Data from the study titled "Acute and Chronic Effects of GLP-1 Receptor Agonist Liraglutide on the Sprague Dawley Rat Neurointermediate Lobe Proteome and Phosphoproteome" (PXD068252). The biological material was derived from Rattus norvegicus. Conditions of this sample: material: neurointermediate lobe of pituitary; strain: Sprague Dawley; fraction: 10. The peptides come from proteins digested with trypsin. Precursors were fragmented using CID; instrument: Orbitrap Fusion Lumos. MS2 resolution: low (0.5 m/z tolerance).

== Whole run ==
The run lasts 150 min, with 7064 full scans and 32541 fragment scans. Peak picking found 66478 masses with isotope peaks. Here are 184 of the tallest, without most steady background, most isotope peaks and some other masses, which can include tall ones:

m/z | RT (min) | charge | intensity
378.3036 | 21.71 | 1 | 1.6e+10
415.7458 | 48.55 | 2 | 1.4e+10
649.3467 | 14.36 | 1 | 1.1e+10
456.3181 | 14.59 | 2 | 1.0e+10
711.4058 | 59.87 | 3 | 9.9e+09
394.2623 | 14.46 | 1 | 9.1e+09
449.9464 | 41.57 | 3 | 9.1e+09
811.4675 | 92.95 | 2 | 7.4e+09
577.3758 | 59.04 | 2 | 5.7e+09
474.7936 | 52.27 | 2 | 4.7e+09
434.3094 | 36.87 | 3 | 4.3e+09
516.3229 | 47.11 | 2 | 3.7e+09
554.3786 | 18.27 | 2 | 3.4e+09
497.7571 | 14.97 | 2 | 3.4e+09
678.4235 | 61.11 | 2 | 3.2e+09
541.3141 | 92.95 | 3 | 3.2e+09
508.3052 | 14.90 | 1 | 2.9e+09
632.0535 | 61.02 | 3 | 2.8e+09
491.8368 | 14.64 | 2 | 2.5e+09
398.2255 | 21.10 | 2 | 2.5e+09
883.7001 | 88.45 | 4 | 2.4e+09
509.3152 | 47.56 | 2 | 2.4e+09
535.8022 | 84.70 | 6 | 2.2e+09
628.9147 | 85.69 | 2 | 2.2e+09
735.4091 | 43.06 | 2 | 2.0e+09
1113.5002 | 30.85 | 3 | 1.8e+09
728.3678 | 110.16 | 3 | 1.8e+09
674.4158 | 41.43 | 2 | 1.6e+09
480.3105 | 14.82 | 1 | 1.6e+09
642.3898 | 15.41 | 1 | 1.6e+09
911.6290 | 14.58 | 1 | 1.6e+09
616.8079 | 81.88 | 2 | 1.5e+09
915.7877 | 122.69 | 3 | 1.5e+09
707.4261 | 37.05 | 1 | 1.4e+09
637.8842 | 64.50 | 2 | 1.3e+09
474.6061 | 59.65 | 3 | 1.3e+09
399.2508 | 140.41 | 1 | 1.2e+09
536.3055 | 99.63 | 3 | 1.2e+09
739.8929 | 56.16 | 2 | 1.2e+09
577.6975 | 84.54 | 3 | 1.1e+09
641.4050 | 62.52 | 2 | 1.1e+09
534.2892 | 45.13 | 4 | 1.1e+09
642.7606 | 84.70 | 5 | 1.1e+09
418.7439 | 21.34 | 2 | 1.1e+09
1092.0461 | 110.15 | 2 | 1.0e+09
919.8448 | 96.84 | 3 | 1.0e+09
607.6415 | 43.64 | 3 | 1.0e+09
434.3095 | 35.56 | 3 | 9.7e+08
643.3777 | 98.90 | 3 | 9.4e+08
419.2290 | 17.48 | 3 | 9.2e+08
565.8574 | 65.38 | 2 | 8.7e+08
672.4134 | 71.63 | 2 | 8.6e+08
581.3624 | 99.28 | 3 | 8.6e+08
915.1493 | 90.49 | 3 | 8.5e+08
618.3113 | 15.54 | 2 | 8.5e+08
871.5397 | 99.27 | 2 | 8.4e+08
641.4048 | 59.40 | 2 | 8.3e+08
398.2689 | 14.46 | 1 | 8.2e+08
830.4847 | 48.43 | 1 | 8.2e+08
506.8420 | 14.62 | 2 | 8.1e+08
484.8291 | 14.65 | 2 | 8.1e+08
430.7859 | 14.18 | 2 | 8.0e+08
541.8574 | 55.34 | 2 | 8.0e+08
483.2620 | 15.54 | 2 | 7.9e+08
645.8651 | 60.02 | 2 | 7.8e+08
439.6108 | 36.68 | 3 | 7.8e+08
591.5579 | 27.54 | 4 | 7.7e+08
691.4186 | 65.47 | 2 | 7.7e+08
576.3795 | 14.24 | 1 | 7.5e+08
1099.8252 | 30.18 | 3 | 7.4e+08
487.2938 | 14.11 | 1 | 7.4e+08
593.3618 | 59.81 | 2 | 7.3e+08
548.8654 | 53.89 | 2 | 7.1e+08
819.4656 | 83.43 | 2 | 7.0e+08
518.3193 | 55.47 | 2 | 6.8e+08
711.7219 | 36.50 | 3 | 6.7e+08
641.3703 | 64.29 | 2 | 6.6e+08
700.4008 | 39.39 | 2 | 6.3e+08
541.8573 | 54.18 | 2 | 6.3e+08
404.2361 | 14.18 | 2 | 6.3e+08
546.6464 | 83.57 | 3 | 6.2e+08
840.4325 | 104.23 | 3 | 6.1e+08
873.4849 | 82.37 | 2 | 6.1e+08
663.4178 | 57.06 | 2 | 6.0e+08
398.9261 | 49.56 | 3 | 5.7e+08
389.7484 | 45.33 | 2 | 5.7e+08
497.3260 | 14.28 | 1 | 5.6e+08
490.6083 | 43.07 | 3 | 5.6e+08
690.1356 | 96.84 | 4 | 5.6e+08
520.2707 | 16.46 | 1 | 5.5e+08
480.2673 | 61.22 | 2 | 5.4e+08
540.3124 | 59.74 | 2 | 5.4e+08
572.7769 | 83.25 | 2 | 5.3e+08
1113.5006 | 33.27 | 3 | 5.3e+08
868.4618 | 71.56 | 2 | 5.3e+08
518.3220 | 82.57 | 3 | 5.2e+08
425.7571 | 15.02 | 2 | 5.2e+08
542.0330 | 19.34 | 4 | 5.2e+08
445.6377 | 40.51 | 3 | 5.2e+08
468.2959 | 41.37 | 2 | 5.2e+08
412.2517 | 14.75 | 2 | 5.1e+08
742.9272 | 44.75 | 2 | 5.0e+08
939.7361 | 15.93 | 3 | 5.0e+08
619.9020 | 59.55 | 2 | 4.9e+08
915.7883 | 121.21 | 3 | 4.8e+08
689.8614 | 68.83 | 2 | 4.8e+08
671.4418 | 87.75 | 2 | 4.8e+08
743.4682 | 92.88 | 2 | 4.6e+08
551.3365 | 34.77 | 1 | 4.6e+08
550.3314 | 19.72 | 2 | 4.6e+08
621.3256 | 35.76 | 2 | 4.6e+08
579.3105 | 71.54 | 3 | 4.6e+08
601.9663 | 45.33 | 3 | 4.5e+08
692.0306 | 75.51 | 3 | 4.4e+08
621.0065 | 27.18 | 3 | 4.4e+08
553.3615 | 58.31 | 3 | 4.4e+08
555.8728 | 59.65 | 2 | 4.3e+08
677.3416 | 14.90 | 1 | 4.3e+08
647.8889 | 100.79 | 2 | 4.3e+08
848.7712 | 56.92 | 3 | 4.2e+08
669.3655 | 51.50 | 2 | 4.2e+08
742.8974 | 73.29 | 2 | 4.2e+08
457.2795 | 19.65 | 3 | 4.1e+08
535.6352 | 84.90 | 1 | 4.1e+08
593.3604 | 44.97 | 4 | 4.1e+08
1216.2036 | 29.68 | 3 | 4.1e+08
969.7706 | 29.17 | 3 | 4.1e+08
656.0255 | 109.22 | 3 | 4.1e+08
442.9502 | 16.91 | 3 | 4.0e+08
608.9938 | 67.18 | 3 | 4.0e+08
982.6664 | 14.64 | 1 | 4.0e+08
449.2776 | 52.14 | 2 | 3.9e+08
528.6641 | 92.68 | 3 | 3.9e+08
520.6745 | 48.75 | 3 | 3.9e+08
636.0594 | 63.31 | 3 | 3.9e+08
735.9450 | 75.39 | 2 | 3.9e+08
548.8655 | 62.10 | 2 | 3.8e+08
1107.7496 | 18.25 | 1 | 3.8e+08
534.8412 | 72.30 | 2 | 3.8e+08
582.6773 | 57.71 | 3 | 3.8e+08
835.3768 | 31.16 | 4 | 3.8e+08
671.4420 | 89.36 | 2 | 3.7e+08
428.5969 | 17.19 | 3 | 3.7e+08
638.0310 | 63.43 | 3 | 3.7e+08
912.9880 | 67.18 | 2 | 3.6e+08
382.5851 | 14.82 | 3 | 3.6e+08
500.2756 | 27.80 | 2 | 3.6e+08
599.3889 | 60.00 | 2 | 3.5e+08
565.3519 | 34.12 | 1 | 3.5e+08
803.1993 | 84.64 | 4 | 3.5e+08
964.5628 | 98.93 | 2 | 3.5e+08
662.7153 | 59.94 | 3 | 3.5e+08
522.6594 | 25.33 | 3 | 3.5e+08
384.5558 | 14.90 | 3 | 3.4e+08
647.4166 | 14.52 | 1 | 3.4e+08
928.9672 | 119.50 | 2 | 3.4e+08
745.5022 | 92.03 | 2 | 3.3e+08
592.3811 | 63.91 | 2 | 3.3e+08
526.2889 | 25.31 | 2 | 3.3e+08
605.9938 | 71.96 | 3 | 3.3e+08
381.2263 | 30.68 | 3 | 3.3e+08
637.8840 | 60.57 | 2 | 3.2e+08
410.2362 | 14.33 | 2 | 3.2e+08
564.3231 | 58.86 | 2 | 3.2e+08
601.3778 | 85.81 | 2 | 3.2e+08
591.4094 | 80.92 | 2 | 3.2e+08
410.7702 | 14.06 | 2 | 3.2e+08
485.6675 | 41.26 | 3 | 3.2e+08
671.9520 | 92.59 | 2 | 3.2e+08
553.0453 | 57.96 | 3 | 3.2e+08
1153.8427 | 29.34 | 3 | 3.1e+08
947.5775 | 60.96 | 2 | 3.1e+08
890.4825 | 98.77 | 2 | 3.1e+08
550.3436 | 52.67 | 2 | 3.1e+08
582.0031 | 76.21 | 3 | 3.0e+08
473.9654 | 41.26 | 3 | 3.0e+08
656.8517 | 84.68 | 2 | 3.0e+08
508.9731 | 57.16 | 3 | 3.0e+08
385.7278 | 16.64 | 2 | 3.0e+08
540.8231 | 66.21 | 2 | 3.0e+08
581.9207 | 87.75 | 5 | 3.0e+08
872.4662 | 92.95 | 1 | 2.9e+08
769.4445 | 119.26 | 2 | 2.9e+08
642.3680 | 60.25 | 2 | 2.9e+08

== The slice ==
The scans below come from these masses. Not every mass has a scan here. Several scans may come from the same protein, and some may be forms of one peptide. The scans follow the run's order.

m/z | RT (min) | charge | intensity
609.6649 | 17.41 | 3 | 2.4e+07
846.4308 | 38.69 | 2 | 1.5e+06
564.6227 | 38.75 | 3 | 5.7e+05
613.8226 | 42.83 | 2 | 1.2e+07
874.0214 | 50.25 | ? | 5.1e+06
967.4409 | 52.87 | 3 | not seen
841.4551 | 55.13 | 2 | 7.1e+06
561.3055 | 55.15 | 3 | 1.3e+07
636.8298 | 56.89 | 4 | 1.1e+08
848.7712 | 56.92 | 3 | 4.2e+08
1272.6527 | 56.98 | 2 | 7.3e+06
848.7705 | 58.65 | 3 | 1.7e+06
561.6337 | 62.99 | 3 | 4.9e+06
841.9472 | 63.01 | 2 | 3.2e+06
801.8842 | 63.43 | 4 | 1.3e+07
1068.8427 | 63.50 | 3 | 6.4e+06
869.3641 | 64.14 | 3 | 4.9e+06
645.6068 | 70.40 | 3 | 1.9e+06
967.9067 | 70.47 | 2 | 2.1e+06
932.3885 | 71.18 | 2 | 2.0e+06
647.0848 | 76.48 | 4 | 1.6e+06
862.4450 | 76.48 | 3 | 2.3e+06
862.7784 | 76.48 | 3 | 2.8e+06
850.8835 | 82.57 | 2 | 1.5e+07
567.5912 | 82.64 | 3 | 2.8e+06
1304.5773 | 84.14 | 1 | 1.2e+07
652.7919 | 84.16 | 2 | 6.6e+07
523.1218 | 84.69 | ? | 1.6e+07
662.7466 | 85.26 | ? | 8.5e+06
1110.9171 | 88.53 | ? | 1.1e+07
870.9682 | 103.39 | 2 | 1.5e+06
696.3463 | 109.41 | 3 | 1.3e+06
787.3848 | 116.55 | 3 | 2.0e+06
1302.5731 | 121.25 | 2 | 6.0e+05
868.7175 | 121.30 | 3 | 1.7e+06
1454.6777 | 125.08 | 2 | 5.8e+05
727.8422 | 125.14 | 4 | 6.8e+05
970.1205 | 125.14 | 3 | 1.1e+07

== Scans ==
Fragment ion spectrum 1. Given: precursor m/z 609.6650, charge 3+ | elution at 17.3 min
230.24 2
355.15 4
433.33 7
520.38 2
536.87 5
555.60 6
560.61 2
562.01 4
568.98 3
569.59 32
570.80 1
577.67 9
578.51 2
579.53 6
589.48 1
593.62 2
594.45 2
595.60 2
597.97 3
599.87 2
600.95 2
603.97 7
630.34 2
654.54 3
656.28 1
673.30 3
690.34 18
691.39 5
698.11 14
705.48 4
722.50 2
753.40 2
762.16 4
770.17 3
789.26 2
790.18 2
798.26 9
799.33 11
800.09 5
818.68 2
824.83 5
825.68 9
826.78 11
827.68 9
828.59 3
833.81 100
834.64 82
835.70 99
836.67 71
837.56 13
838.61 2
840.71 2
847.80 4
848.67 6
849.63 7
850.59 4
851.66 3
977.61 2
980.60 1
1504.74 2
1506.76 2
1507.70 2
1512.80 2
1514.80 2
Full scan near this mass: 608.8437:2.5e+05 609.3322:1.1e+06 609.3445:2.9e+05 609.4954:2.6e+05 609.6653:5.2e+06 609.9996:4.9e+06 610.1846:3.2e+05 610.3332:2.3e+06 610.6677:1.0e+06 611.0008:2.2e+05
Plausible peptides:
* (+304.21)-QSGQK(+304.21)PC(+57.02)GSGGR (very high, 99%)
From: Vasopressin-neurophysin 2-copeptin (Avp, P01186) (or a close relative)
Fragment matches: 690.34 = y7, 562.01 = y8²⁺, 654.54 = y10²⁺, 520.38 = b2, 577.67 = b3, 705.48 = b4, 569.59 = b5²⁺, 770.17 = b9²⁺, 798.26 = b10²⁺, 826.78 = b11²⁺, 673.30 = y7-NH3, 698.11 = y11²⁺ or b7²⁺, 603.97 = parent-H2O³⁺, 578.51 = b3 13C, 691.39 = y7 13C

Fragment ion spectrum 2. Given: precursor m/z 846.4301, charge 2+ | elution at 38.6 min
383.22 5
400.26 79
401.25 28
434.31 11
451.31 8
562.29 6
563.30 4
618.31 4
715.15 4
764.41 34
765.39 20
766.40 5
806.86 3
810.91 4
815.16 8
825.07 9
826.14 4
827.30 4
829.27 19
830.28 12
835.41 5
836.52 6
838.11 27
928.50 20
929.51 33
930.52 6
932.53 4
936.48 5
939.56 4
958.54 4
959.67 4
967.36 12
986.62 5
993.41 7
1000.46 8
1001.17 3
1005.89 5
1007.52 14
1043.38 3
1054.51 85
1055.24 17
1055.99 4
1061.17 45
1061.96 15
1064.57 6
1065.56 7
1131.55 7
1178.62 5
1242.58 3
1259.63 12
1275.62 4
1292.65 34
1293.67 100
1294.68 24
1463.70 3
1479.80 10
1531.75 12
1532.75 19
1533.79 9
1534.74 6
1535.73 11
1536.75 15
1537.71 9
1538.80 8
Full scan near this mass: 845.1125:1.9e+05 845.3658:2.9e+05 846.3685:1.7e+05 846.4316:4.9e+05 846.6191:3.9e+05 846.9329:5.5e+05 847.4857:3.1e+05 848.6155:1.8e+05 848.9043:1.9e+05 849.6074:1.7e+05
Plausible peptides:
* (+304.21)-EQSN(+0.98)ATQLDGPAR (high, 95%)
From: Vasopressin-neurophysin 2-copeptin (Avp, P01186)
Fragment matches: 400.26 = y4, 928.50 = y9, 434.31 = b1, 562.29 = b2, 764.41 = b4, 835.41 = b5, 936.48 = b6, 1064.57 = b7, 1292.65 = b9, 383.22 = y4-NH3, 1275.62 = b9-NH3, 401.25 = y4 13C, 765.39 = b4 13C

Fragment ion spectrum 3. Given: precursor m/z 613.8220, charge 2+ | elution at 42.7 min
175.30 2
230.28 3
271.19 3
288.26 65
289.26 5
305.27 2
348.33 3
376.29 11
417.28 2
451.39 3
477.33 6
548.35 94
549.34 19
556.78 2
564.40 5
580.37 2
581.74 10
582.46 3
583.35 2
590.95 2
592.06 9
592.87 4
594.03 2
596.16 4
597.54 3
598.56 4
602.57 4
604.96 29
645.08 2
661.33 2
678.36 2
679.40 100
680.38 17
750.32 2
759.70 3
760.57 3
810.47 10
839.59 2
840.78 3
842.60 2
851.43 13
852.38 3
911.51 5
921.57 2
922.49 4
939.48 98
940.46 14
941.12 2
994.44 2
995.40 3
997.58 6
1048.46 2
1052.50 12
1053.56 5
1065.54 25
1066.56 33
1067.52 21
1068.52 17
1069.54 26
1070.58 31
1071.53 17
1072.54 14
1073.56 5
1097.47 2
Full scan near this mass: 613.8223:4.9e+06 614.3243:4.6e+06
Plausible peptides:
* (+304.21)-ATSDMELR (very high, 99%)
From: Vasopressin-neurophysin 2-copeptin (Avp, P01186)
Fragment matches: 175.30 = y1, 288.26 = y2, 417.28 = y3, 548.35 = y4, 750.32 = y6, 851.43 = y7, 376.29 = b1, 477.33 = b2, 564.40 = b3, 679.40 = b4, 810.47 = b5, 939.48 = b6, 1052.50 = b7, 271.19 = y2-NH3, 661.33 = b4-H2O, 922.49 = b6-NH3, 348.33 = a1, 911.51 = a6, 604.96 = parent-H2O²⁺, 549.34 = y4 13C, 680.38 = b4 13C, 852.38 = y7 13C, 940.46 = b6 13C, 1053.56 = b7 13C

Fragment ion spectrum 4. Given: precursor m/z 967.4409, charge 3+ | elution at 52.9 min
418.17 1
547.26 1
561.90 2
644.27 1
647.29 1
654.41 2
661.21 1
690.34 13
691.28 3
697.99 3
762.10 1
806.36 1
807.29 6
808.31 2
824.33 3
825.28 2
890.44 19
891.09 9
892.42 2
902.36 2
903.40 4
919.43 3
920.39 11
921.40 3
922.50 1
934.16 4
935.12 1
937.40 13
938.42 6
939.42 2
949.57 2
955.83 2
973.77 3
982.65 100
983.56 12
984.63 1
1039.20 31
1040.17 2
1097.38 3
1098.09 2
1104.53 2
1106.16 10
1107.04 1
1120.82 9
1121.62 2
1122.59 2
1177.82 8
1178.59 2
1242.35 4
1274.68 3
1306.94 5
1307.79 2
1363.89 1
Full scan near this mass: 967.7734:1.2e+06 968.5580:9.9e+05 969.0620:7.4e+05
Plausible peptides:
* C(+57.02)QEENYLPSPC(+57.02)QSGQK(+304.21)PC(+57.02)GSGGR (very high, 99%)
From: Vasopressin-neurophysin 2-copeptin (Avp, P01186) (or a close relative)
Fragment matches: 690.34 = y7, 697.99 = y11²⁺, 934.16 = y15²⁺, 982.65 = y16²⁺, 1039.20 = y17²⁺, 1120.82 = y18²⁺, 1177.82 = y19²⁺, 1242.35 = y20²⁺, 824.33 = b6, 937.40 = b7, 1106.16 = b16²⁺, 807.29 = b6-NH3, 919.43 = b7-H2O, 920.39 = b7-NH3, 691.28 = y7 13C, 808.31 = b6-NH3 13C, 825.28 = b6 13C, 921.40 = b7-NH3 13C, 938.42 = b7 13C

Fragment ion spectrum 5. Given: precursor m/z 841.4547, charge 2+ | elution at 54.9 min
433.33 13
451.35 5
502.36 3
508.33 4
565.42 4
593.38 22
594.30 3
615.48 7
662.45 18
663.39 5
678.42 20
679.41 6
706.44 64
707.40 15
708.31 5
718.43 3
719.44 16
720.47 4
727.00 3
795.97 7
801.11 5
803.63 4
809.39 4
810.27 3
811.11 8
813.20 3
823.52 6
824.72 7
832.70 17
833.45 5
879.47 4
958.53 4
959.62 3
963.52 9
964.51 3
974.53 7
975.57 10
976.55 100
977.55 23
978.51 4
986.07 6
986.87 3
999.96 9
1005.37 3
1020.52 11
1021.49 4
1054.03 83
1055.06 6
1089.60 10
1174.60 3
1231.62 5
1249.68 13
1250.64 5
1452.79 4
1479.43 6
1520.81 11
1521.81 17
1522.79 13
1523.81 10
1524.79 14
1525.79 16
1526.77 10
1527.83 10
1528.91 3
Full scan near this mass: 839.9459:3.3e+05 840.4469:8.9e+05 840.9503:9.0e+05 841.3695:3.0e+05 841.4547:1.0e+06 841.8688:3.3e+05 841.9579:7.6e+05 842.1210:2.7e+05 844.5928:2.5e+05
Plausible peptides:
* (+304.21)-QC(+57.02)LPC(+57.02)GPGGK(+304.21) (very high, 99%)
From: Vasopressin-neurophysin 2-copeptin (Avp, P01186)
Fragment matches: 451.35 = y1, 508.33 = y2, 662.45 = y4, 719.44 = y5, 879.47 = y6, 976.55 = y7, 1089.60 = y8, 1249.68 = y9, 433.33 = b1, 593.38 = b2, 706.44 = b3, 963.52 = b5, 1020.52 = b6, 1174.60 = b8, 1231.62 = b9, 958.53 = y7-H2O, 678.42 = a3, 832.70 = parent-H2O²⁺, 594.30 = b2 13C, 663.39 = y4 13C, 707.40 = b3 13C, 720.47 = y5 13C, 964.51 = b5 13C, 977.55 = y7 13C, 1021.49 = b6 13C, 1250.64 = y9 13C

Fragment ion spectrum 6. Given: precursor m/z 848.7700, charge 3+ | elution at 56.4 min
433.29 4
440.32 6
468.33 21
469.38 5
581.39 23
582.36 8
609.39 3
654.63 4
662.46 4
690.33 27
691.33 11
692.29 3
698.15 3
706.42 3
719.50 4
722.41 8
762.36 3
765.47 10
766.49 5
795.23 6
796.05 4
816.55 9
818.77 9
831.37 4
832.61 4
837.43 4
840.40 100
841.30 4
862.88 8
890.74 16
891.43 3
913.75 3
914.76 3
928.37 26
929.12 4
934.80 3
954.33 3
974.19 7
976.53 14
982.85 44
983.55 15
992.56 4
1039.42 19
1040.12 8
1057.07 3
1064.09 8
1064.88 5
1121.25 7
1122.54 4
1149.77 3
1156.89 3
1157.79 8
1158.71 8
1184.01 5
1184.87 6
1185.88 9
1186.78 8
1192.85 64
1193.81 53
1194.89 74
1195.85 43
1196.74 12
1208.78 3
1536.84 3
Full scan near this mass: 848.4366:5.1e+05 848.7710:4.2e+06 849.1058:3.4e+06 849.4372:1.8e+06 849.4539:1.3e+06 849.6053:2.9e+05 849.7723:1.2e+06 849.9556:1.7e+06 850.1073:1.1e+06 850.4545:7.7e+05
Against scan 4, this peptide measures about 356.01 Da lighter. Shared peaks include scan 4's y7, y16²⁺ and y17²⁺. Shifted by that mass, divided by the ion's charge: that scan's b6 to 468.33 (b1 here), b7 to 581.39 (b2 here), b16²⁺ to 928.37 (b11²⁺ here).
Plausible peptides:
* (+304.21)-YLPSPC(+57.02)QSGQK(+304.21)PC(+57.02)GSGGR (very high, 99%)
From: Vasopressin-neurophysin 2-copeptin (Avp, P01186) (or a close relative)
Fragment matches: 433.29 = y5, 690.33 = y7, 1122.54 = y8, 890.74 = y14²⁺, 982.85 = y16²⁺, 1039.42 = y17²⁺, 468.33 = b1, 581.39 = b2, 765.47 = b4, 928.37 = b11²⁺, 976.53 = b12²⁺, 1185.88 = b17²⁺, 440.32 = a1, 469.38 = b1 13C, 582.36 = b2 13C, 691.33 = y7 13C, 766.49 = b4 13C

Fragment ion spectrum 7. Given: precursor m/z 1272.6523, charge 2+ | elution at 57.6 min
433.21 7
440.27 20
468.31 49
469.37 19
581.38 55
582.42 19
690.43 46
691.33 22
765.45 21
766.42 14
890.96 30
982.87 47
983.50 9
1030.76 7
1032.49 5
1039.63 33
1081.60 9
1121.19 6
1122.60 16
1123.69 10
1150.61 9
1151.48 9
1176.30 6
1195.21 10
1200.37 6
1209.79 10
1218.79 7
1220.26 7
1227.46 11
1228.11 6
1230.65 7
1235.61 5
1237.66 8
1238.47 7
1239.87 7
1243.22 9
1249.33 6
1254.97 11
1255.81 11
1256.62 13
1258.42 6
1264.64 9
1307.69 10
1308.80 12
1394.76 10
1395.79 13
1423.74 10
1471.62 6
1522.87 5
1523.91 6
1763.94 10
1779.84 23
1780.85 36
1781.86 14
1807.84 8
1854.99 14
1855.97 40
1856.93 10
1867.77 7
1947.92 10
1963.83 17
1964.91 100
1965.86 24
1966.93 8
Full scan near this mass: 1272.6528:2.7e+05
The same neutral mass as scan 6, in a different charge state. Shared peaks include that scan's b1, b2, b4, y5, y7, y8 and y16²⁺.
Plausible peptides:
* (+304.21)-YLPSPC(+57.02)QSGQK(+304.21)PC(+57.02)GSGGR (very high, 99%)
From: Vasopressin-neurophysin 2-copeptin (Avp, P01186) (or a close relative)
Fragment matches: 433.21 = y5, 690.43 = y7, 1122.60 = y8, 1307.69 = y10, 1394.76 = y11, 1522.87 = y12, 1779.84 = y14, 1963.83 = y16, 982.87 = y16²⁺, 468.31 = b1, 581.38 = b2, 765.45 = b4, 1150.61 = b7, 1237.66 = b8, 1854.99 = b11, 440.27 = a1, 469.37 = b1 13C, 582.42 = b2 13C, 691.33 = y7 13C, 1123.69 = y8 13C, 1238.47 = b8 13C

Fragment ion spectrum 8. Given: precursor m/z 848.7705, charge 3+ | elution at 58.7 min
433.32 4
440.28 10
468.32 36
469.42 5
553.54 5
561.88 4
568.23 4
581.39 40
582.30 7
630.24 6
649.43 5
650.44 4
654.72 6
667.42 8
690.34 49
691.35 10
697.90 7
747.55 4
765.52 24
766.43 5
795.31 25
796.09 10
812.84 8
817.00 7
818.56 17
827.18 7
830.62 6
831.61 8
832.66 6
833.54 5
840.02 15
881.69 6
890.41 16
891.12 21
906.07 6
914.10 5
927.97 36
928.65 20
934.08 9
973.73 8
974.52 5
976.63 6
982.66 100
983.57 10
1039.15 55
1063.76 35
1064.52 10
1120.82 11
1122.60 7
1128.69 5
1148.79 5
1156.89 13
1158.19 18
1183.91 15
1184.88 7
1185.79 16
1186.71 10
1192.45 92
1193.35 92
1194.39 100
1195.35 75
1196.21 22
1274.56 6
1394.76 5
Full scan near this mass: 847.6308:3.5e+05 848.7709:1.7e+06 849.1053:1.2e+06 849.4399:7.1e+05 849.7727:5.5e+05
Same neutral mass as scan 7, at another charge. The peaks in common include that scan's b1, b2, b4, y5, y7, y8, y11 and y16²⁺.
Plausible peptides:
* (+304.21)-YLPSPC(+57.02)QSGQK(+304.21)PC(+57.02)GSGGR (very high, 99%)
From: Vasopressin-neurophysin 2-copeptin (Avp, P01186) (or a close relative)
Fragment matches: 433.32 = y5, 690.34 = y7, 1122.60 = y8, 654.72 = y10²⁺, 1394.76 = y11, 697.90 = y11²⁺, 890.41 = y14²⁺, 934.08 = y15²⁺, 982.66 = y16²⁺, 1039.15 = y17²⁺, 468.32 = b1, 581.39 = b2, 765.52 = b4, 927.97 = b11²⁺, 976.63 = b12²⁺, 1128.69 = b15²⁺, 1156.89 = b16²⁺, 1185.79 = b17²⁺, 747.55 = b4-H2O, 440.28 = a1, 553.54 = a2, 469.42 = b1 13C, 582.30 = b2 13C, 691.35 = y7 13C, 766.43 = b4 13C

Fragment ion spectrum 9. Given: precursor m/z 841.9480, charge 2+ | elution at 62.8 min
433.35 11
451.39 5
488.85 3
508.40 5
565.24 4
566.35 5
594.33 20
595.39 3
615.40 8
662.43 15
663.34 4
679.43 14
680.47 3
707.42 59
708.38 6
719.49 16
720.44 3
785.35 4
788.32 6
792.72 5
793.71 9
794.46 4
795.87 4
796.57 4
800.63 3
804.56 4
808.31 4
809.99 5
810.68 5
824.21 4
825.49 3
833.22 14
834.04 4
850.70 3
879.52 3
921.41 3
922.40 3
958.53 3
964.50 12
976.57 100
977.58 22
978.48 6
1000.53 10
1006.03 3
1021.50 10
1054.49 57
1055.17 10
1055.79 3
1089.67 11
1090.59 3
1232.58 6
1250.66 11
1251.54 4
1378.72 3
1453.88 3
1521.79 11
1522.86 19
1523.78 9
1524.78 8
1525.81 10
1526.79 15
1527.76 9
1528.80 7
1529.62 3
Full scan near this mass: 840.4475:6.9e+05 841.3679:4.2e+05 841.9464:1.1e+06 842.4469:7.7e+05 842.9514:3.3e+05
Relative to scan 5, this peptide measures about 0.99 Da heavier. Recurring here: scan 5's y1, y2, y4, y5, y6, y7 and y8.
Plausible peptides:
* (+304.21)-Q(+0.98)C(+57.02)LPC(+57.02)GPGGK(+304.21) (high, 95%)
From: Vasopressin-neurophysin 2-copeptin (Avp, P01186)
Fragment matches: 451.39 = y1, 508.40 = y2, 662.43 = y4, 719.49 = y5, 879.52 = y6, 976.57 = y7, 488.85 = y7²⁺, 1089.67 = y8, 594.33 = b2, 707.42 = b3, 804.56 = b4, 964.50 = b5, 1021.50 = b6, 1232.58 = b9, 433.35 = y1-H2O, 958.53 = y7-H2O, 566.35 = a2, 679.43 = a3, 833.22 = parent-H2O²⁺, 595.39 = b2 13C, 663.34 = y4 13C, 708.38 = b3 13C, 720.44 = y5 13C, 977.58 = y7 13C

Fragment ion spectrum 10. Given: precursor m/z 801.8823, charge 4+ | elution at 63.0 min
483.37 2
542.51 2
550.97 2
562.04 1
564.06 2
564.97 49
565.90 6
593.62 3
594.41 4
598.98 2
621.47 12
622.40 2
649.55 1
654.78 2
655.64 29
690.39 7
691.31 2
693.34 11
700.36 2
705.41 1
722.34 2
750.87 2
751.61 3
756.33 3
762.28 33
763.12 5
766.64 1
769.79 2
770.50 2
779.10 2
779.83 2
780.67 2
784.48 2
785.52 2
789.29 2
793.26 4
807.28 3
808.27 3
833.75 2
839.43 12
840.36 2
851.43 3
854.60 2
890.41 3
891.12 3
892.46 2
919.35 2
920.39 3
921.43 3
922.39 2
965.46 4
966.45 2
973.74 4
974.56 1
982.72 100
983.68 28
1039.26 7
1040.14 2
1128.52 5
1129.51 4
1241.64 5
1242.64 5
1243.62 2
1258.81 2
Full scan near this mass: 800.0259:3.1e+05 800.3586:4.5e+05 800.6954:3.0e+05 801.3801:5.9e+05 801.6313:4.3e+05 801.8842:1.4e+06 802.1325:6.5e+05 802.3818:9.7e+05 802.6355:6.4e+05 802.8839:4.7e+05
Against scan 4, this peptide measures about 304.20 Da heavier. Shared peaks include scan 4's y7, y16²⁺ and y17²⁺. Moved by the same mass: that scan's b6 to 1128.52, b7 to 1241.64.
Plausible peptides:
* (+304.21)-C(+57.02)QEENYLPSPC(+57.02)QSGQK(+304.21)PC(+57.02)GSGGR (very high, 99%)
From: Vasopressin-neurophysin 2-copeptin (Avp, P01186) (or a close relative)
Fragment matches: 690.39 = y7, 762.28 = y12²⁺, 890.41 = y14²⁺, 982.72 = y16²⁺, 655.64 = y16³⁺, 1039.26 = y17²⁺, 693.34 = y17³⁺, 722.34 = b3, 851.43 = b4, 965.46 = b5, 1128.52 = b6, 564.97 = b6²⁺, 1241.64 = b7, 621.47 = b7²⁺, 691.31 = y7 13C, 966.45 = b5 13C, 1129.51 = b6 13C, 1242.64 = b7 13C

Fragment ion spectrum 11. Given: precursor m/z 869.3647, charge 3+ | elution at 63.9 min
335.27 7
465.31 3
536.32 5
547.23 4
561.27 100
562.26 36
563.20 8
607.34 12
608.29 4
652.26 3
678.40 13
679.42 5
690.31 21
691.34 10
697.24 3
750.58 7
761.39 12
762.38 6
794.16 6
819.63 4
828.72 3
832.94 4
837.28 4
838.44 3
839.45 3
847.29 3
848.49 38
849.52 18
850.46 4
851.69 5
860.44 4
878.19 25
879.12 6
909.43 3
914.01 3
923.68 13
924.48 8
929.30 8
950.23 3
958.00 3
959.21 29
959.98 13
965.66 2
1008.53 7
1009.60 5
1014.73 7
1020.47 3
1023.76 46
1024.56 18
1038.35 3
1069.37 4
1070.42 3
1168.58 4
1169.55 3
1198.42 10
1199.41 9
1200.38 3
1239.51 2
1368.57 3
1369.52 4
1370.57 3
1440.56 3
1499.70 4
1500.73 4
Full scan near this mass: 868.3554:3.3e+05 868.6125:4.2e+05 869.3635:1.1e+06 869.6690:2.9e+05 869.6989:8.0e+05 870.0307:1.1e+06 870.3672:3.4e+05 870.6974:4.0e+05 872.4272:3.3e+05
Plausible peptides:
* (+304.21)-C(+57.02)AAAGIC(+57.02)C(+57.02)SDESC(+57.02)VAEPEC(+57.02)R (very high, 99%)
From: Vasopressin-neurophysin 2-copeptin (Avp, P01186)
Fragment matches: 335.27 = y2, 561.27 = y4, 690.31 = y5, 761.39 = y6, 860.44 = y7, 1020.47 = y8, 465.31 = b1, 536.32 = b2, 607.34 = b3, 678.40 = b4, 848.49 = b6, 1008.53 = b7, 1168.58 = b8, 1499.70 = b11, 923.68 = b14²⁺, 959.21 = b15²⁺, 1023.76 = b16²⁺, 562.26 = y4 13C, 608.29 = b3 13C, 679.42 = b4 13C, 691.34 = y5 13C, 762.38 = y6 13C, 849.52 = b6 13C, 1009.60 = b7 13C, 1169.55 = b8 13C

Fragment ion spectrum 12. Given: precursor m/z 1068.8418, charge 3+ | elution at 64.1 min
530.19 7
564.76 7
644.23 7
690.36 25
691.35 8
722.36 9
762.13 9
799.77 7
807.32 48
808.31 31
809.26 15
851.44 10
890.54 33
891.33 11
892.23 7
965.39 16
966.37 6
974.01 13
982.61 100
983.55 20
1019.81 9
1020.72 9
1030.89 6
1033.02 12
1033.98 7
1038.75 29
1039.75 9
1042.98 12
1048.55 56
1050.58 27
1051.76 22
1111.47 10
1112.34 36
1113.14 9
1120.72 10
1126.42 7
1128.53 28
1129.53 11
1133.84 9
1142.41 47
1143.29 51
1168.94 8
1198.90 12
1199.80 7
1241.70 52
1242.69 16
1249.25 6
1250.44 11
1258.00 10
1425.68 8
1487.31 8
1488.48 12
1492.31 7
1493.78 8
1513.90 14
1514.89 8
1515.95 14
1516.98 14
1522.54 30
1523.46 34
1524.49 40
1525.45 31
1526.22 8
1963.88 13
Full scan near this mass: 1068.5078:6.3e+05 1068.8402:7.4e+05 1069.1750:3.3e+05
Same neutral mass as scan 10, in a different charge state. Shared peaks include that scan's b5, b6, b6²⁺, b7, y7, y12²⁺, y14²⁺ and y16²⁺.
Plausible peptides:
* (+304.21)-C(+57.02)QEENYLPSPC(+57.02)QSGQK(+304.21)PC(+57.02)GSGGR (very high, 99%)
From: Vasopressin-neurophysin 2-copeptin (Avp, P01186) (or a close relative)
Fragment matches: 690.36 = y7, 1250.44 = y9, 762.13 = y12²⁺, 890.54 = y14²⁺, 1963.88 = y16, 982.61 = y16²⁺, 1120.72 = y18²⁺, 722.36 = b3, 851.44 = b4, 965.39 = b5, 1128.53 = b6, 564.76 = b6²⁺, 1241.70 = b7, 1425.68 = b9, 1258.00 = b16²⁺, 1487.31 = b21²⁺, 1515.95 = b22²⁺, 1033.02 = b15-H2O²⁺, 1249.25 = b16-H2O²⁺, 1111.47 = b6-NH3 or y18-H2O²⁺, 1522.54 = b10 or y12, 691.35 = y7 13C, 966.37 = b5 13C, 1129.53 = b6 13C, 1242.69 = b7 13C

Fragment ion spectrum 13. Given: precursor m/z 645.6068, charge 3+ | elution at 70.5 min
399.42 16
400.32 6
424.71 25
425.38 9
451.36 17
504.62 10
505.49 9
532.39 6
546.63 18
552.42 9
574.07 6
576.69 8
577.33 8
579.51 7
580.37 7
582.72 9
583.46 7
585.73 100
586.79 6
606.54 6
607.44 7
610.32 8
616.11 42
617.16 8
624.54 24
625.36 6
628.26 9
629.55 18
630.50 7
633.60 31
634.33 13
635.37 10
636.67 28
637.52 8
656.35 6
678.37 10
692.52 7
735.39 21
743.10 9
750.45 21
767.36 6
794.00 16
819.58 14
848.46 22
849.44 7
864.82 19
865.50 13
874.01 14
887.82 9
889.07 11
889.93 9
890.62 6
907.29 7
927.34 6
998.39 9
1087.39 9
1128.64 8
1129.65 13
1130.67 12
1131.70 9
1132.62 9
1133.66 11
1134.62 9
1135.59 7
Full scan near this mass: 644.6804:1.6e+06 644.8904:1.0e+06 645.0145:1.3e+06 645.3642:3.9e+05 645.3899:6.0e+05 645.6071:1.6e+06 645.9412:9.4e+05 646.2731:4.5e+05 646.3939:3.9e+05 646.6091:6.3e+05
Compared with scan 11, this peptide measures about 671.27 Da lighter. Shared peaks include that scan's b3, b4 and b6.
Plausible peptides:
* (+304.21)-C(+57.02)AAAGIC(+57.02)C(+57.02)SDESC(+57.02)VA (high, 90%)
From: Vasopressin-neurophysin 2-copeptin (Avp, P01186)
Fragment matches: 767.36 = y7, 927.34 = y8, 1087.39 = y9, 607.44 = b3, 678.37 = b4, 735.39 = b5, 848.46 = b6, 628.26 = b9²⁺, 750.45 = b11²⁺, 794.00 = b12²⁺, 874.01 = b13²⁺, 849.44 = b6 13C

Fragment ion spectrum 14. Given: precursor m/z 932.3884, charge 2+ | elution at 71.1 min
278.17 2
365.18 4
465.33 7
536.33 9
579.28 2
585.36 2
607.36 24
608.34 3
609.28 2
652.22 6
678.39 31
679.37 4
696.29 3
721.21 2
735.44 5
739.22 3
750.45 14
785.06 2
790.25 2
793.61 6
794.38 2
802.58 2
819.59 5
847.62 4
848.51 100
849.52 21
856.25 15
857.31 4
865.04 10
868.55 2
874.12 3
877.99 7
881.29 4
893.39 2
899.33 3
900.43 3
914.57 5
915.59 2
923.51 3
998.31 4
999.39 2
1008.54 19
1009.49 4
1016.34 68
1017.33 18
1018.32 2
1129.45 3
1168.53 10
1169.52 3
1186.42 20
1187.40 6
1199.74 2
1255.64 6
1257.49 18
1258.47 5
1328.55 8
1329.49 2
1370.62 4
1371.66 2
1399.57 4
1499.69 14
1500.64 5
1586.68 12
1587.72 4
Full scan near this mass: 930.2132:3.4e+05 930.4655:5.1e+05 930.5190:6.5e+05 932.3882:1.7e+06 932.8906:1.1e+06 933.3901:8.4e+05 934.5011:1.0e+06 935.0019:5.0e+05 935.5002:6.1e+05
Relative to scan 13, this peptide measures about 71.04 Da lighter. The peaks in common include scan 13's b3, b4, b5 and b6. Shifted by that mass: scan 13's y7 to 696.29 (y6 here), y8 to 856.25 (y7 here), y9 to 1016.34 (y8 here).
Plausible peptides:
* (+304.21)-C(+57.02)AAAGIC(+57.02)C(+57.02)SDESC(+57.02)V (very high, 99%)
From: Vasopressin-neurophysin 2-copeptin (Avp, P01186)
Fragment matches: 278.17 = y2, 365.18 = y3, 609.28 = y5, 696.29 = y6, 856.25 = y7, 1016.34 = y8, 1129.45 = y9, 1186.42 = y10, 1257.49 = y11, 1328.55 = y12, 1399.57 = y13, 465.33 = b1, 536.33 = b2, 607.36 = b3, 678.39 = b4, 735.44 = b5, 848.51 = b6, 1008.54 = b7, 1168.53 = b8, 1255.64 = b9, 1370.62 = b10, 1499.69 = b11, 1586.68 = b12, 998.31 = y8-H2O, 579.28 = a3, 923.51 = parent-H2O²⁺, 608.34 = b3 13C, 679.37 = b4 13C, 849.52 = b6 13C, 857.31 = y7 13C, 999.39 = y8-H2O 13C, 1009.49 = b7 13C, 1017.33 = y8 13C, 1169.52 = b8 13C, 1187.40 = y10 13C, 1258.47 = y11 13C, 1329.49 = y12 13C, 1371.66 = b10 13C, 1500.64 = b11 13C, 1587.72 = b12 13C

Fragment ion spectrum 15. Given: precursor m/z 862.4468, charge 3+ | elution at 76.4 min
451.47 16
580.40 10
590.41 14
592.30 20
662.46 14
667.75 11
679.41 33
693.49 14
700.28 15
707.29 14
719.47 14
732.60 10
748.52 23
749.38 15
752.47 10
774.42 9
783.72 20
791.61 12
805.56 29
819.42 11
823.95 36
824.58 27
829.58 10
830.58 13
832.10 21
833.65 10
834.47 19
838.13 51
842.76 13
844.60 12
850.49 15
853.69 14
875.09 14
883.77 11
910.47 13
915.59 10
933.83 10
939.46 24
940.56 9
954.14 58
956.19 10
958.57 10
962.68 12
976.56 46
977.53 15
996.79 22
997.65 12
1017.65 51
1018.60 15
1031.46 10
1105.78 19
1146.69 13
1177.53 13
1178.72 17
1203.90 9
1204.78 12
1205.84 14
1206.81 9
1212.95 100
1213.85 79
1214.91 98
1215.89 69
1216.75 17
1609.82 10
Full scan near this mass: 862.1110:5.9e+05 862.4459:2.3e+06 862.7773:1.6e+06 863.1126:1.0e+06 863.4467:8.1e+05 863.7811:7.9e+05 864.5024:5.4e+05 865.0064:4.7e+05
Relative to scan 5, the neutral mass is about 903.42 Da heavier. The peaks in common include that scan's y1, y4, y5 and y7. Shifted by that mass: scan 5's b3 to 1609.82 (b11 here).
Plausible peptides:
* (+304.21)-ATSDMELRQC(+57.02)LPC(+57.02)GPGGK(+304.21) (very high, 99%)
From: Vasopressin-neurophysin 2-copeptin (Avp, P01186)
Fragment matches: 451.47 = y1, 662.46 = y4, 719.47 = y5, 976.56 = y7, 823.95 = y12²⁺, 954.14 = y14²⁺, 1105.78 = y17²⁺, 679.41 = b4, 939.46 = b6, 1609.82 = b11, 805.56 = b11²⁺, 962.68 = b14²⁺, 958.57 = y7-H2O, 940.56 = b6 13C, 977.53 = y7 13C

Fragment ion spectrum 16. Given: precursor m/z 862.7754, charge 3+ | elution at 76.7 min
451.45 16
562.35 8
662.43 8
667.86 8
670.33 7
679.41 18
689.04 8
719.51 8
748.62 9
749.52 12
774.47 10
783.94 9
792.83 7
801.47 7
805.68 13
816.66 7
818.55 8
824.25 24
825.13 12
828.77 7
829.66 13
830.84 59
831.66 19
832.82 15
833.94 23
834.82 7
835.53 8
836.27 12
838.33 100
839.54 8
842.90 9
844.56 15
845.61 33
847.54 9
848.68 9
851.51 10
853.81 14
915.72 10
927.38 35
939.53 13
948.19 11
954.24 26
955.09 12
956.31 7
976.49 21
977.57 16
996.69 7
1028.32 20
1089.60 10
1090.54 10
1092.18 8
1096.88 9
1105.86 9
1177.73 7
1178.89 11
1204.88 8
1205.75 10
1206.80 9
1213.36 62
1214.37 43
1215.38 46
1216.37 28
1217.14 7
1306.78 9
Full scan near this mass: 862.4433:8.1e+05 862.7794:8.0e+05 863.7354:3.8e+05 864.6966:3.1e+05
Plausible peptides:
* (+304.21)-ATSDMELRQC(+57.02)LPC(+57.02)GPGGK(+304.21) via the M+1 peak (very high, 98%)
From: Vasopressin-neurophysin 2-copeptin (Avp, P01186)
Fragment matches: 451.45 = y1, 662.43 = y4, 719.51 = y5, 976.49 = y7, 1089.60 = y8, 824.25 = y12²⁺, 1105.86 = y17²⁺, 679.41 = b4, 939.53 = b6, 805.68 = b11²⁺, 977.57 = y7 13C

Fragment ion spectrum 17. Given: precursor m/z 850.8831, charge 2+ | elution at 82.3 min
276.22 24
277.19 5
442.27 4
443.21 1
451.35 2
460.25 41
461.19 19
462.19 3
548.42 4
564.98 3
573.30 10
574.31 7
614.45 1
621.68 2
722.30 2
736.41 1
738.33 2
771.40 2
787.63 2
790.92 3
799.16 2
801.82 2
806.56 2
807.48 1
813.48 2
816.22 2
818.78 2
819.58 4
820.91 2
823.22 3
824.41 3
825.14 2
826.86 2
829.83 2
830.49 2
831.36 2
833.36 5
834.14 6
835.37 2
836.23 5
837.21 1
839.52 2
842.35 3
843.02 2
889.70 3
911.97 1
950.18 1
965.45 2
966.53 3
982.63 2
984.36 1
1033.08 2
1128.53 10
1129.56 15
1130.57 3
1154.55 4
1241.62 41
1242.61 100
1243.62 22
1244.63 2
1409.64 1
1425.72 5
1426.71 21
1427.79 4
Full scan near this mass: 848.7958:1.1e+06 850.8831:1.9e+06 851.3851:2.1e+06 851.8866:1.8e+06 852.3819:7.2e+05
Relative to scan 10, the neutral mass is about 1503.75 Da lighter. Shared peaks include that scan's b5, b6 and b7.
Plausible peptides:
* (+304.21)-C(+57.02)QEENYLPSPC(+57.02) (very high, 99%)
From: Vasopressin-neurophysin 2-copeptin (Avp, P01186) (or a close relative)
Fragment matches: 276.22 = y2, 460.25 = y4, 573.30 = y5, 965.45 = b5, 1128.53 = b6, 1241.62 = b7, 1425.72 = b9, 442.27 = y4-H2O, 443.21 = y4-H2O 13C

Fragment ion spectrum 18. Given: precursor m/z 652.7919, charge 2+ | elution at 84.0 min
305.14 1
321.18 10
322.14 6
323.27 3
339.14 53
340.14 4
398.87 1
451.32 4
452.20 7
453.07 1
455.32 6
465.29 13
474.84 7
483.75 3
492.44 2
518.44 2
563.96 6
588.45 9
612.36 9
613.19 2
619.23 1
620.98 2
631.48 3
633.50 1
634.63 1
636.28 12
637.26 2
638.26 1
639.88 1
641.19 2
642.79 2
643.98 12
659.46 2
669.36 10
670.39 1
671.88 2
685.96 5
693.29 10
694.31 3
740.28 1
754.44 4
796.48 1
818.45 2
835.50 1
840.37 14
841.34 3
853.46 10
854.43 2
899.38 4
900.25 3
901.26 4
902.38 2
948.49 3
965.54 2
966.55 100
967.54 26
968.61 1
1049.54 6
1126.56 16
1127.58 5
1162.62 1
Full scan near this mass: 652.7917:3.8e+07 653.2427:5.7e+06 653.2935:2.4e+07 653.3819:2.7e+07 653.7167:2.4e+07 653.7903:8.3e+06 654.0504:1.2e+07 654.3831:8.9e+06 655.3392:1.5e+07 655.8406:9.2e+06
Plausible peptides:
* (+304.21)-C(+57.02)FGPSIC(+57.02)C(+57.02) (very high, 99%)
From: Vasopressin-neurophysin 2-copeptin (Avp, P01186) (or a close relative)
Fragment matches: 339.14 = y2, 452.20 = y3, 636.28 = y5, 693.29 = y6, 840.37 = y7, 465.29 = b1, 612.36 = b2, 669.36 = b3, 853.46 = b5, 966.55 = b6, 1126.56 = b7, 321.18 = y2-H2O, 948.49 = b6-H2O, 643.98 = parent-H2O²⁺, 453.07 = y3 13C, 613.19 = b2 13C, 637.26 = y5 13C, 670.39 = b3 13C, 694.31 = y6 13C, 841.34 = y7 13C, 854.43 = b5 13C, 967.54 = b6 13C, 1127.58 = b7 13C

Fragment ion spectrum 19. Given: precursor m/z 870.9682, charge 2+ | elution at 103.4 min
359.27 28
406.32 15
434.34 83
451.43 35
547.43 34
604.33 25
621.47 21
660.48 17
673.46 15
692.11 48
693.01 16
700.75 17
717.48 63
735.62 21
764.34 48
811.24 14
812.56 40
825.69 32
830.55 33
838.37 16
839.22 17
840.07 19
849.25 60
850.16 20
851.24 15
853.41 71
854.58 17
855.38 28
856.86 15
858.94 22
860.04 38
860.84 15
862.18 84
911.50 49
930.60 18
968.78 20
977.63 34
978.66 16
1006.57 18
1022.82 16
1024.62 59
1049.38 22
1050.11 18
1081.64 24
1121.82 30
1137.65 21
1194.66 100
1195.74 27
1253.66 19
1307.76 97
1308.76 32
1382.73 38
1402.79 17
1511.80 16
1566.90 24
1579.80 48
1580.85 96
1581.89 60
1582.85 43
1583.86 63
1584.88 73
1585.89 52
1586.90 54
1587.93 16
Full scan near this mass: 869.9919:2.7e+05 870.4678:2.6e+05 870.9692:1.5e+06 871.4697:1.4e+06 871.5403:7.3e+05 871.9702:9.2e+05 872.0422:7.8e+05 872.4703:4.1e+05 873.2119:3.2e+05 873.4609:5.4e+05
Plausible peptides:
* (+304.21)-ELGC(+57.02)FLGTAEALR (very high, 99%)
From: Vasopressin-neurophysin 2-copeptin (Avp, P01186)
Fragment matches: 359.27 = y3, 660.48 = y6, 717.48 = y7, 830.55 = y8, 977.63 = y9, 1137.65 = y10, 1194.66 = y11, 1307.76 = y12, 434.34 = b1, 547.43 = b2, 604.33 = b3, 764.34 = b4, 911.50 = b5, 1024.62 = b6, 1081.64 = b7, 1253.66 = b9, 1382.73 = b10, 1566.90 = b12, 1006.57 = b6-H2O, 406.32 = a1, 862.18 = parent-H2O²⁺, 978.66 = y9 13C, 1195.74 = y11 13C, 1308.76 = y12 13C

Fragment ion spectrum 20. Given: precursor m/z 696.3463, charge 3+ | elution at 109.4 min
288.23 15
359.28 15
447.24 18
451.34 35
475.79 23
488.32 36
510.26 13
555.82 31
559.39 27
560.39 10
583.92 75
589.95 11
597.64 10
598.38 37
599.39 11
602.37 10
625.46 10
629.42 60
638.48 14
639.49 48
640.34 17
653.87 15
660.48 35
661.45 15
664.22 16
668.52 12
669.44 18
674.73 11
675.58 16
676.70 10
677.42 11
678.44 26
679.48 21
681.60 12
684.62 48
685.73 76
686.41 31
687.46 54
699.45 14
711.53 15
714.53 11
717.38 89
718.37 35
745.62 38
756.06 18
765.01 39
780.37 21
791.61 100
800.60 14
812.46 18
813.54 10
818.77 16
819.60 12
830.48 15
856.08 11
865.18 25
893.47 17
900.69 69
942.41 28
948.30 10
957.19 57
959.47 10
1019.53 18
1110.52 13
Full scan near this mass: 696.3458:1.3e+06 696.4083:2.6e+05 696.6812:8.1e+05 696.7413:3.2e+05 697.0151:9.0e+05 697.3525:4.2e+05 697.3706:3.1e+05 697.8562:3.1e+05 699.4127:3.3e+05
Relative to scan 19, this peptide measures about 346.10 Da heavier. Recurring here: scan 19's y3, y6, y7 and y8. Moved by the same mass: that scan's b1 to 780.37 (b4 here), b2 to 893.47 (b5 here), b4 to 1110.52 (b7 here).
Plausible peptides:
* (+304.21)-C(+57.02)ADELGC(+57.02)FLGTAEALR (very high, 99%)
From: Vasopressin-neurophysin 2-copeptin (Avp, P01186)
Fragment matches: 288.23 = y2, 359.28 = y3, 488.32 = y4, 559.39 = y5, 660.48 = y6, 717.38 = y7, 830.48 = y8, 780.37 = b4, 893.47 = b5, 1110.52 = b7, 629.42 = b8²⁺, 685.73 = b9²⁺, 714.53 = b10²⁺, 765.01 = b11²⁺, 800.60 = b12²⁺, 865.18 = b13²⁺, 900.69 = b14²⁺, 957.19 = b15²⁺, 699.45 = y7-H2O, 756.06 = b11-H2O²⁺, 791.61 = b12-H2O²⁺, 856.08 = b13-H2O²⁺, 560.39 = y5 13C, 661.45 = y6 13C, 718.37 = y7 13C

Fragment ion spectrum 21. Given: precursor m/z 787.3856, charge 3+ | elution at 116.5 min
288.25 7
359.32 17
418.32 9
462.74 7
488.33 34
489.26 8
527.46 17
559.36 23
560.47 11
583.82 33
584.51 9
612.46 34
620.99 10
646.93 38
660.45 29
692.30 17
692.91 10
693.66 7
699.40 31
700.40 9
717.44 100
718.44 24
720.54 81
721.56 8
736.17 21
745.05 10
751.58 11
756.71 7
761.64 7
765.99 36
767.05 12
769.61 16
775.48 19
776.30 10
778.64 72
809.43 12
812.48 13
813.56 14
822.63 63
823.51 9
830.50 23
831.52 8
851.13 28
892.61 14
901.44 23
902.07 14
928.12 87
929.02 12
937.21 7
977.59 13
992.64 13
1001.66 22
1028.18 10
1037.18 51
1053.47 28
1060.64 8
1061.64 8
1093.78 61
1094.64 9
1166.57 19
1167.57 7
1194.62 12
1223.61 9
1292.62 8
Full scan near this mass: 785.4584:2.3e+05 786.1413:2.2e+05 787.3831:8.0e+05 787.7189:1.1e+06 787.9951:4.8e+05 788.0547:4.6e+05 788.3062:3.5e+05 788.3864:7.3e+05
Relative to scan 20, the neutral mass is about 273.12 Da heavier. Recurring here: scan 20's y2, y3, y4, y5, y6, y7 and y8. Shifted by that mass, divided by the ion's charge: scan 20's b4 to 1053.47 (b6 here), b5 to 1166.57 (b7 here), b8²⁺ to 765.99 (b10²⁺ here), b9²⁺ to 822.63 (b11²⁺ here), b10²⁺ to 851.13 (b12²⁺ here).
Plausible peptides:
* (+304.21)-IC(+57.02)C(+57.02)ADELGC(+57.02)FLGTAEALR (very high, 99%)
From: Vasopressin-neurophysin 2-copeptin (Avp, P01186)
Fragment matches: 288.25 = y2, 359.32 = y3, 488.33 = y4, 559.36 = y5, 660.45 = y6, 717.44 = y7, 830.50 = y8, 977.59 = y9, 1194.62 = y11, 418.32 = b1, 809.43 = b4, 462.74 = b5²⁺, 1053.47 = b6, 527.46 = b6²⁺, 1166.57 = b7, 583.82 = b7²⁺, 1223.61 = b8, 612.46 = b8²⁺, 692.30 = b9²⁺, 765.99 = b10²⁺, 822.63 = b11²⁺, 851.13 = b12²⁺, 901.44 = b13²⁺, 937.21 = b14²⁺, 1001.66 = b15²⁺, 1037.18 = b16²⁺, 1093.78 = b17²⁺, 699.40 = y7-H2O, 928.12 = b14-H2O²⁺, 992.64 = b15-H2O²⁺, 1028.18 = b16-H2O²⁺, 813.56 = b11-H2O²⁺ or y8-NH3, 560.47 = y5 13C, 718.44 = y7 13C, 831.52 = y8 13C, 1167.57 = b7 13C

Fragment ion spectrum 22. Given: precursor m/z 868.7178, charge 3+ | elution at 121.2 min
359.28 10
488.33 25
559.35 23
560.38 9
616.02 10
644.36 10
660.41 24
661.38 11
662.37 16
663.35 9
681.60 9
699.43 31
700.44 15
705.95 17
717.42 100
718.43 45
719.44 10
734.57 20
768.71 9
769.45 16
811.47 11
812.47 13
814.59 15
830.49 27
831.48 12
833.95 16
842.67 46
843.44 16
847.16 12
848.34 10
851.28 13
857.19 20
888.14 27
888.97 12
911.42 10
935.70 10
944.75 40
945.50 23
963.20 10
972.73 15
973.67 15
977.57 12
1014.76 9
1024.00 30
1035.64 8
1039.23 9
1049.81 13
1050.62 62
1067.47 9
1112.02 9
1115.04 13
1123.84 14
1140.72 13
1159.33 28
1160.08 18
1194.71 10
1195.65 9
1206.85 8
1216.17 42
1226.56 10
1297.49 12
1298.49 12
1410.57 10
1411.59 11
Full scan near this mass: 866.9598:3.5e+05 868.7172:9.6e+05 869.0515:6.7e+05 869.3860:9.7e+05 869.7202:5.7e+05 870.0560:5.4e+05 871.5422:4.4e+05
Compared with scan 21, the neutral mass is about 244.00 Da heavier. Shared peaks include that scan's y3, y4, y5, y6, y7, y8, y9 and y11. Shifted by that mass, divided by the ion's charge: that scan's b1 to 662.37 (b6 here), b6 to 1297.49 (b11 here), b7 to 1410.57 (b12 here), b7²⁺ to 705.95 (b12²⁺ here), b8²⁺ to 734.57 (b13²⁺ here).
Plausible peptides:
* C(+57.02)FGPSIC(+57.02)C(+57.02)ADELGC(+57.02)FLGTAEALR (very high, 99%)
From: Vasopressin-neurophysin 2-copeptin (Avp, P01186)
Fragment matches: 359.28 = y3, 488.33 = y4, 559.35 = y5, 660.41 = y6, 717.42 = y7, 830.49 = y8, 977.57 = y9, 1194.71 = y11, 662.37 = b6, 1297.49 = b11, 1410.57 = b12, 705.95 = b12²⁺, 734.57 = b13²⁺, 814.59 = b14²⁺, 888.14 = b15²⁺, 944.75 = b16²⁺, 1123.84 = b20²⁺, 1159.33 = b21²⁺, 699.43 = y7-H2O, 644.36 = b6-H2O, 560.38 = y5 13C, 661.38 = y6 13C, 663.35 = b6 13C, 718.43 = y7 13C, 831.48 = y8 13C, 1195.65 = y11 13C, 1298.49 = b11 13C, 1411.59 = b12 13C

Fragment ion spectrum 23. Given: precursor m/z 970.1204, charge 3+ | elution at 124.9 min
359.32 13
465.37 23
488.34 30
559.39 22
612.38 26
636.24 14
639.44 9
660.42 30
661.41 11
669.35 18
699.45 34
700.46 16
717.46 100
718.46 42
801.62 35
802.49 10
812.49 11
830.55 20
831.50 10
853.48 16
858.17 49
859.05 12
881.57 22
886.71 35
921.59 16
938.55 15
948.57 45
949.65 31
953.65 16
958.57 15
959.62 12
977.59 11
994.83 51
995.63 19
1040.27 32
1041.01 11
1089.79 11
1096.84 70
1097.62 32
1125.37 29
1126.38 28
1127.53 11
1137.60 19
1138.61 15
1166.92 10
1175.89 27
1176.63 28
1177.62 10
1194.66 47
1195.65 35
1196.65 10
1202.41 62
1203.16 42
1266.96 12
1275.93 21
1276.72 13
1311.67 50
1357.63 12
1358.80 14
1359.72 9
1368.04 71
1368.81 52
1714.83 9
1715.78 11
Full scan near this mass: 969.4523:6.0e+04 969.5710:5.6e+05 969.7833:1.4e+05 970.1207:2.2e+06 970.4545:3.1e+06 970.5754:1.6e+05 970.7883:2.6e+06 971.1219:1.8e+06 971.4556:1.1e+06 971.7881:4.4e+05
Compared with scan 22, this peptide measures about 304.21 Da heavier. Shared peaks include that scan's y3, y4, y5, y6, y7, y8, y9 and y11. Shifted by that mass, divided by the ion's charge: scan 22's b12 to 1714.83, b12²⁺ to 858.17, b13²⁺ to 886.71, b15²⁺ to 1040.27, b16²⁺ to 1096.84.
Plausible peptides:
* (+304.21)-C(+57.02)FGPSIC(+57.02)C(+57.02)ADELGC(+57.02)FLGTAEALR (very high, 99%)
From: Vasopressin-neurophysin 2-copeptin (Avp, P01186)
Fragment matches: 359.32 = y3, 488.34 = y4, 559.39 = y5, 660.42 = y6, 717.46 = y7, 830.55 = y8, 977.59 = y9, 1137.60 = y10, 1194.66 = y11, 465.37 = b1, 612.38 = b2, 669.35 = b3, 853.48 = b5, 1357.63 = b9, 801.62 = b11²⁺, 1714.83 = b12, 858.17 = b12²⁺, 886.71 = b13²⁺, 1040.27 = b15²⁺, 1096.84 = b16²⁺, 1125.37 = b17²⁺, 1175.89 = b18²⁺, 1275.93 = b20²⁺, 1368.04 = b22²⁺, 699.45 = y7-H2O, 1176.63 = y11-H2O, 948.57 = b6-H2O, 1358.80 = b22-H2O²⁺, 938.55 = a6, 661.41 = y6 13C, 700.46 = y7-H2O 13C, 718.46 = y7 13C, 831.50 = y8 13C, 949.65 = b6-H2O 13C, 1138.61 = y10 13C, 1177.62 = y11-H2O 13C, 1195.65 = y11 13C, 1715.78 = b12 13C

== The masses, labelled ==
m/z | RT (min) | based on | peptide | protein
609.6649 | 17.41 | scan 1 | (+304.21)-QSGQK(+304.21)PC(+57.02)GSGGR | Avp (or a close relative)
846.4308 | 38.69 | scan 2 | (+304.21)-EQSN(+0.98)ATQLDGPAR | Avp
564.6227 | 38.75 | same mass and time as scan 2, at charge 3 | (+304.21)-EQSN(+0.98)ATQLDGPAR | Avp
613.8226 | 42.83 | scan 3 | (+304.21)-ATSDMELR | Avp
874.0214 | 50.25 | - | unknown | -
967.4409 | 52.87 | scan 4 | C(+57.02)QEENYLPSPC(+57.02)QSGQK(+304.21)PC(+57.02)GSGGR | Avp (or a close relative)
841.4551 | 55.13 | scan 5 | (+304.21)-QC(+57.02)LPC(+57.02)GPGGK(+304.21) | Avp
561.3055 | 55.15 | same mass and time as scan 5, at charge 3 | (+304.21)-QC(+57.02)LPC(+57.02)GPGGK(+304.21) | Avp
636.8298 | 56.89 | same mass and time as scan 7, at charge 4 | (+304.21)-YLPSPC(+57.02)QSGQK(+304.21)PC(+57.02)GSGGR | Avp (or a close relative)
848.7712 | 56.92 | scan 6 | (+304.21)-YLPSPC(+57.02)QSGQK(+304.21)PC(+57.02)GSGGR | Avp (or a close relative)
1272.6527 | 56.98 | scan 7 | (+304.21)-YLPSPC(+57.02)QSGQK(+304.21)PC(+57.02)GSGGR | Avp (or a close relative)
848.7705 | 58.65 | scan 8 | (+304.21)-YLPSPC(+57.02)QSGQK(+304.21)PC(+57.02)GSGGR | Avp (or a close relative)
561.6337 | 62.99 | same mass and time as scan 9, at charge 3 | (+304.21)-Q(+0.98)C(+57.02)LPC(+57.02)GPGGK(+304.21) | Avp
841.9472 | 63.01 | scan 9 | (+304.21)-Q(+0.98)C(+57.02)LPC(+57.02)GPGGK(+304.21) | Avp
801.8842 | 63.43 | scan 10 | (+304.21)-C(+57.02)QEENYLPSPC(+57.02)QSGQK(+304.21)PC(+57.02)GSGGR | Avp (or a close relative)
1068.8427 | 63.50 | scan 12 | (+304.21)-C(+57.02)QEENYLPSPC(+57.02)QSGQK(+304.21)PC(+57.02)GSGGR | Avp (or a close relative)
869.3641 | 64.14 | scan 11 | (+304.21)-C(+57.02)AAAGIC(+57.02)C(+57.02)SDESC(+57.02)VAEPEC(+57.02)R | Avp
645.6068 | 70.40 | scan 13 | (+304.21)-C(+57.02)AAAGIC(+57.02)C(+57.02)SDESC(+57.02)VA | Avp
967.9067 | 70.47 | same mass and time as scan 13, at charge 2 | (+304.21)-C(+57.02)AAAGIC(+57.02)C(+57.02)SDESC(+57.02)VA | Avp
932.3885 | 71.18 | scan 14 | (+304.21)-C(+57.02)AAAGIC(+57.02)C(+57.02)SDESC(+57.02)V | Avp
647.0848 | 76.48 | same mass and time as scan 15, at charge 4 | (+304.21)-ATSDMELRQC(+57.02)LPC(+57.02)GPGGK(+304.21) | Avp
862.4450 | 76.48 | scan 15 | (+304.21)-ATSDMELRQC(+57.02)LPC(+57.02)GPGGK(+304.21) | Avp
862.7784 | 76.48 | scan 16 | (+304.21)-ATSDMELRQC(+57.02)LPC(+57.02)GPGGK(+304.21) via the M+1 peak | Avp
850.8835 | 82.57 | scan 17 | (+304.21)-C(+57.02)QEENYLPSPC(+57.02) | Avp (or a close relative)
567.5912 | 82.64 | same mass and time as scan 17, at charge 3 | (+304.21)-C(+57.02)QEENYLPSPC(+57.02) | Avp (or a close relative)
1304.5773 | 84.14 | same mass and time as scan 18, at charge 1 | (+304.21)-C(+57.02)FGPSIC(+57.02)C(+57.02) | Avp (or a close relative)
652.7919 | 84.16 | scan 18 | (+304.21)-C(+57.02)FGPSIC(+57.02)C(+57.02) | Avp (or a close relative)
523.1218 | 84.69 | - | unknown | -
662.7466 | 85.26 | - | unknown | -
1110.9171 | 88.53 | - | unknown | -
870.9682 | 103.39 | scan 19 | (+304.21)-ELGC(+57.02)FLGTAEALR | Avp
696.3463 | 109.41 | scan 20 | (+304.21)-C(+57.02)ADELGC(+57.02)FLGTAEALR | Avp
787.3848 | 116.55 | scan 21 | (+304.21)-IC(+57.02)C(+57.02)ADELGC(+57.02)FLGTAEALR | Avp
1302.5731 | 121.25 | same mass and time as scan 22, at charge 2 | C(+57.02)FGPSIC(+57.02)C(+57.02)ADELGC(+57.02)FLGTAEALR | Avp
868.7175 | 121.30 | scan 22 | C(+57.02)FGPSIC(+57.02)C(+57.02)ADELGC(+57.02)FLGTAEALR | Avp
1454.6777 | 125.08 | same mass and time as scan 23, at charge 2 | (+304.21)-C(+57.02)FGPSIC(+57.02)C(+57.02)ADELGC(+57.02)FLGTAEALR | Avp
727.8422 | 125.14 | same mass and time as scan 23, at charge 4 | (+304.21)-C(+57.02)FGPSIC(+57.02)C(+57.02)ADELGC(+57.02)FLGTAEALR | Avp
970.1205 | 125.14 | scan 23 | (+304.21)-C(+57.02)FGPSIC(+57.02)C(+57.02)ADELGC(+57.02)FLGTAEALR | Avp

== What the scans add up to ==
- Scans 1, 2, 3, 4, 5, 6, 7, 8, 9, 10, 11, 12, 13, 14, 15, 16, 17, 18, 19, 20, 21, 22 and 23: 16 peptides of Vasopressin-neurophysin 2-copeptin (Avp, P01186). These scans cover residues 36-53, 56-121 and 132-144 of its 168 residues. 5 of the peptides could also come from a close relative.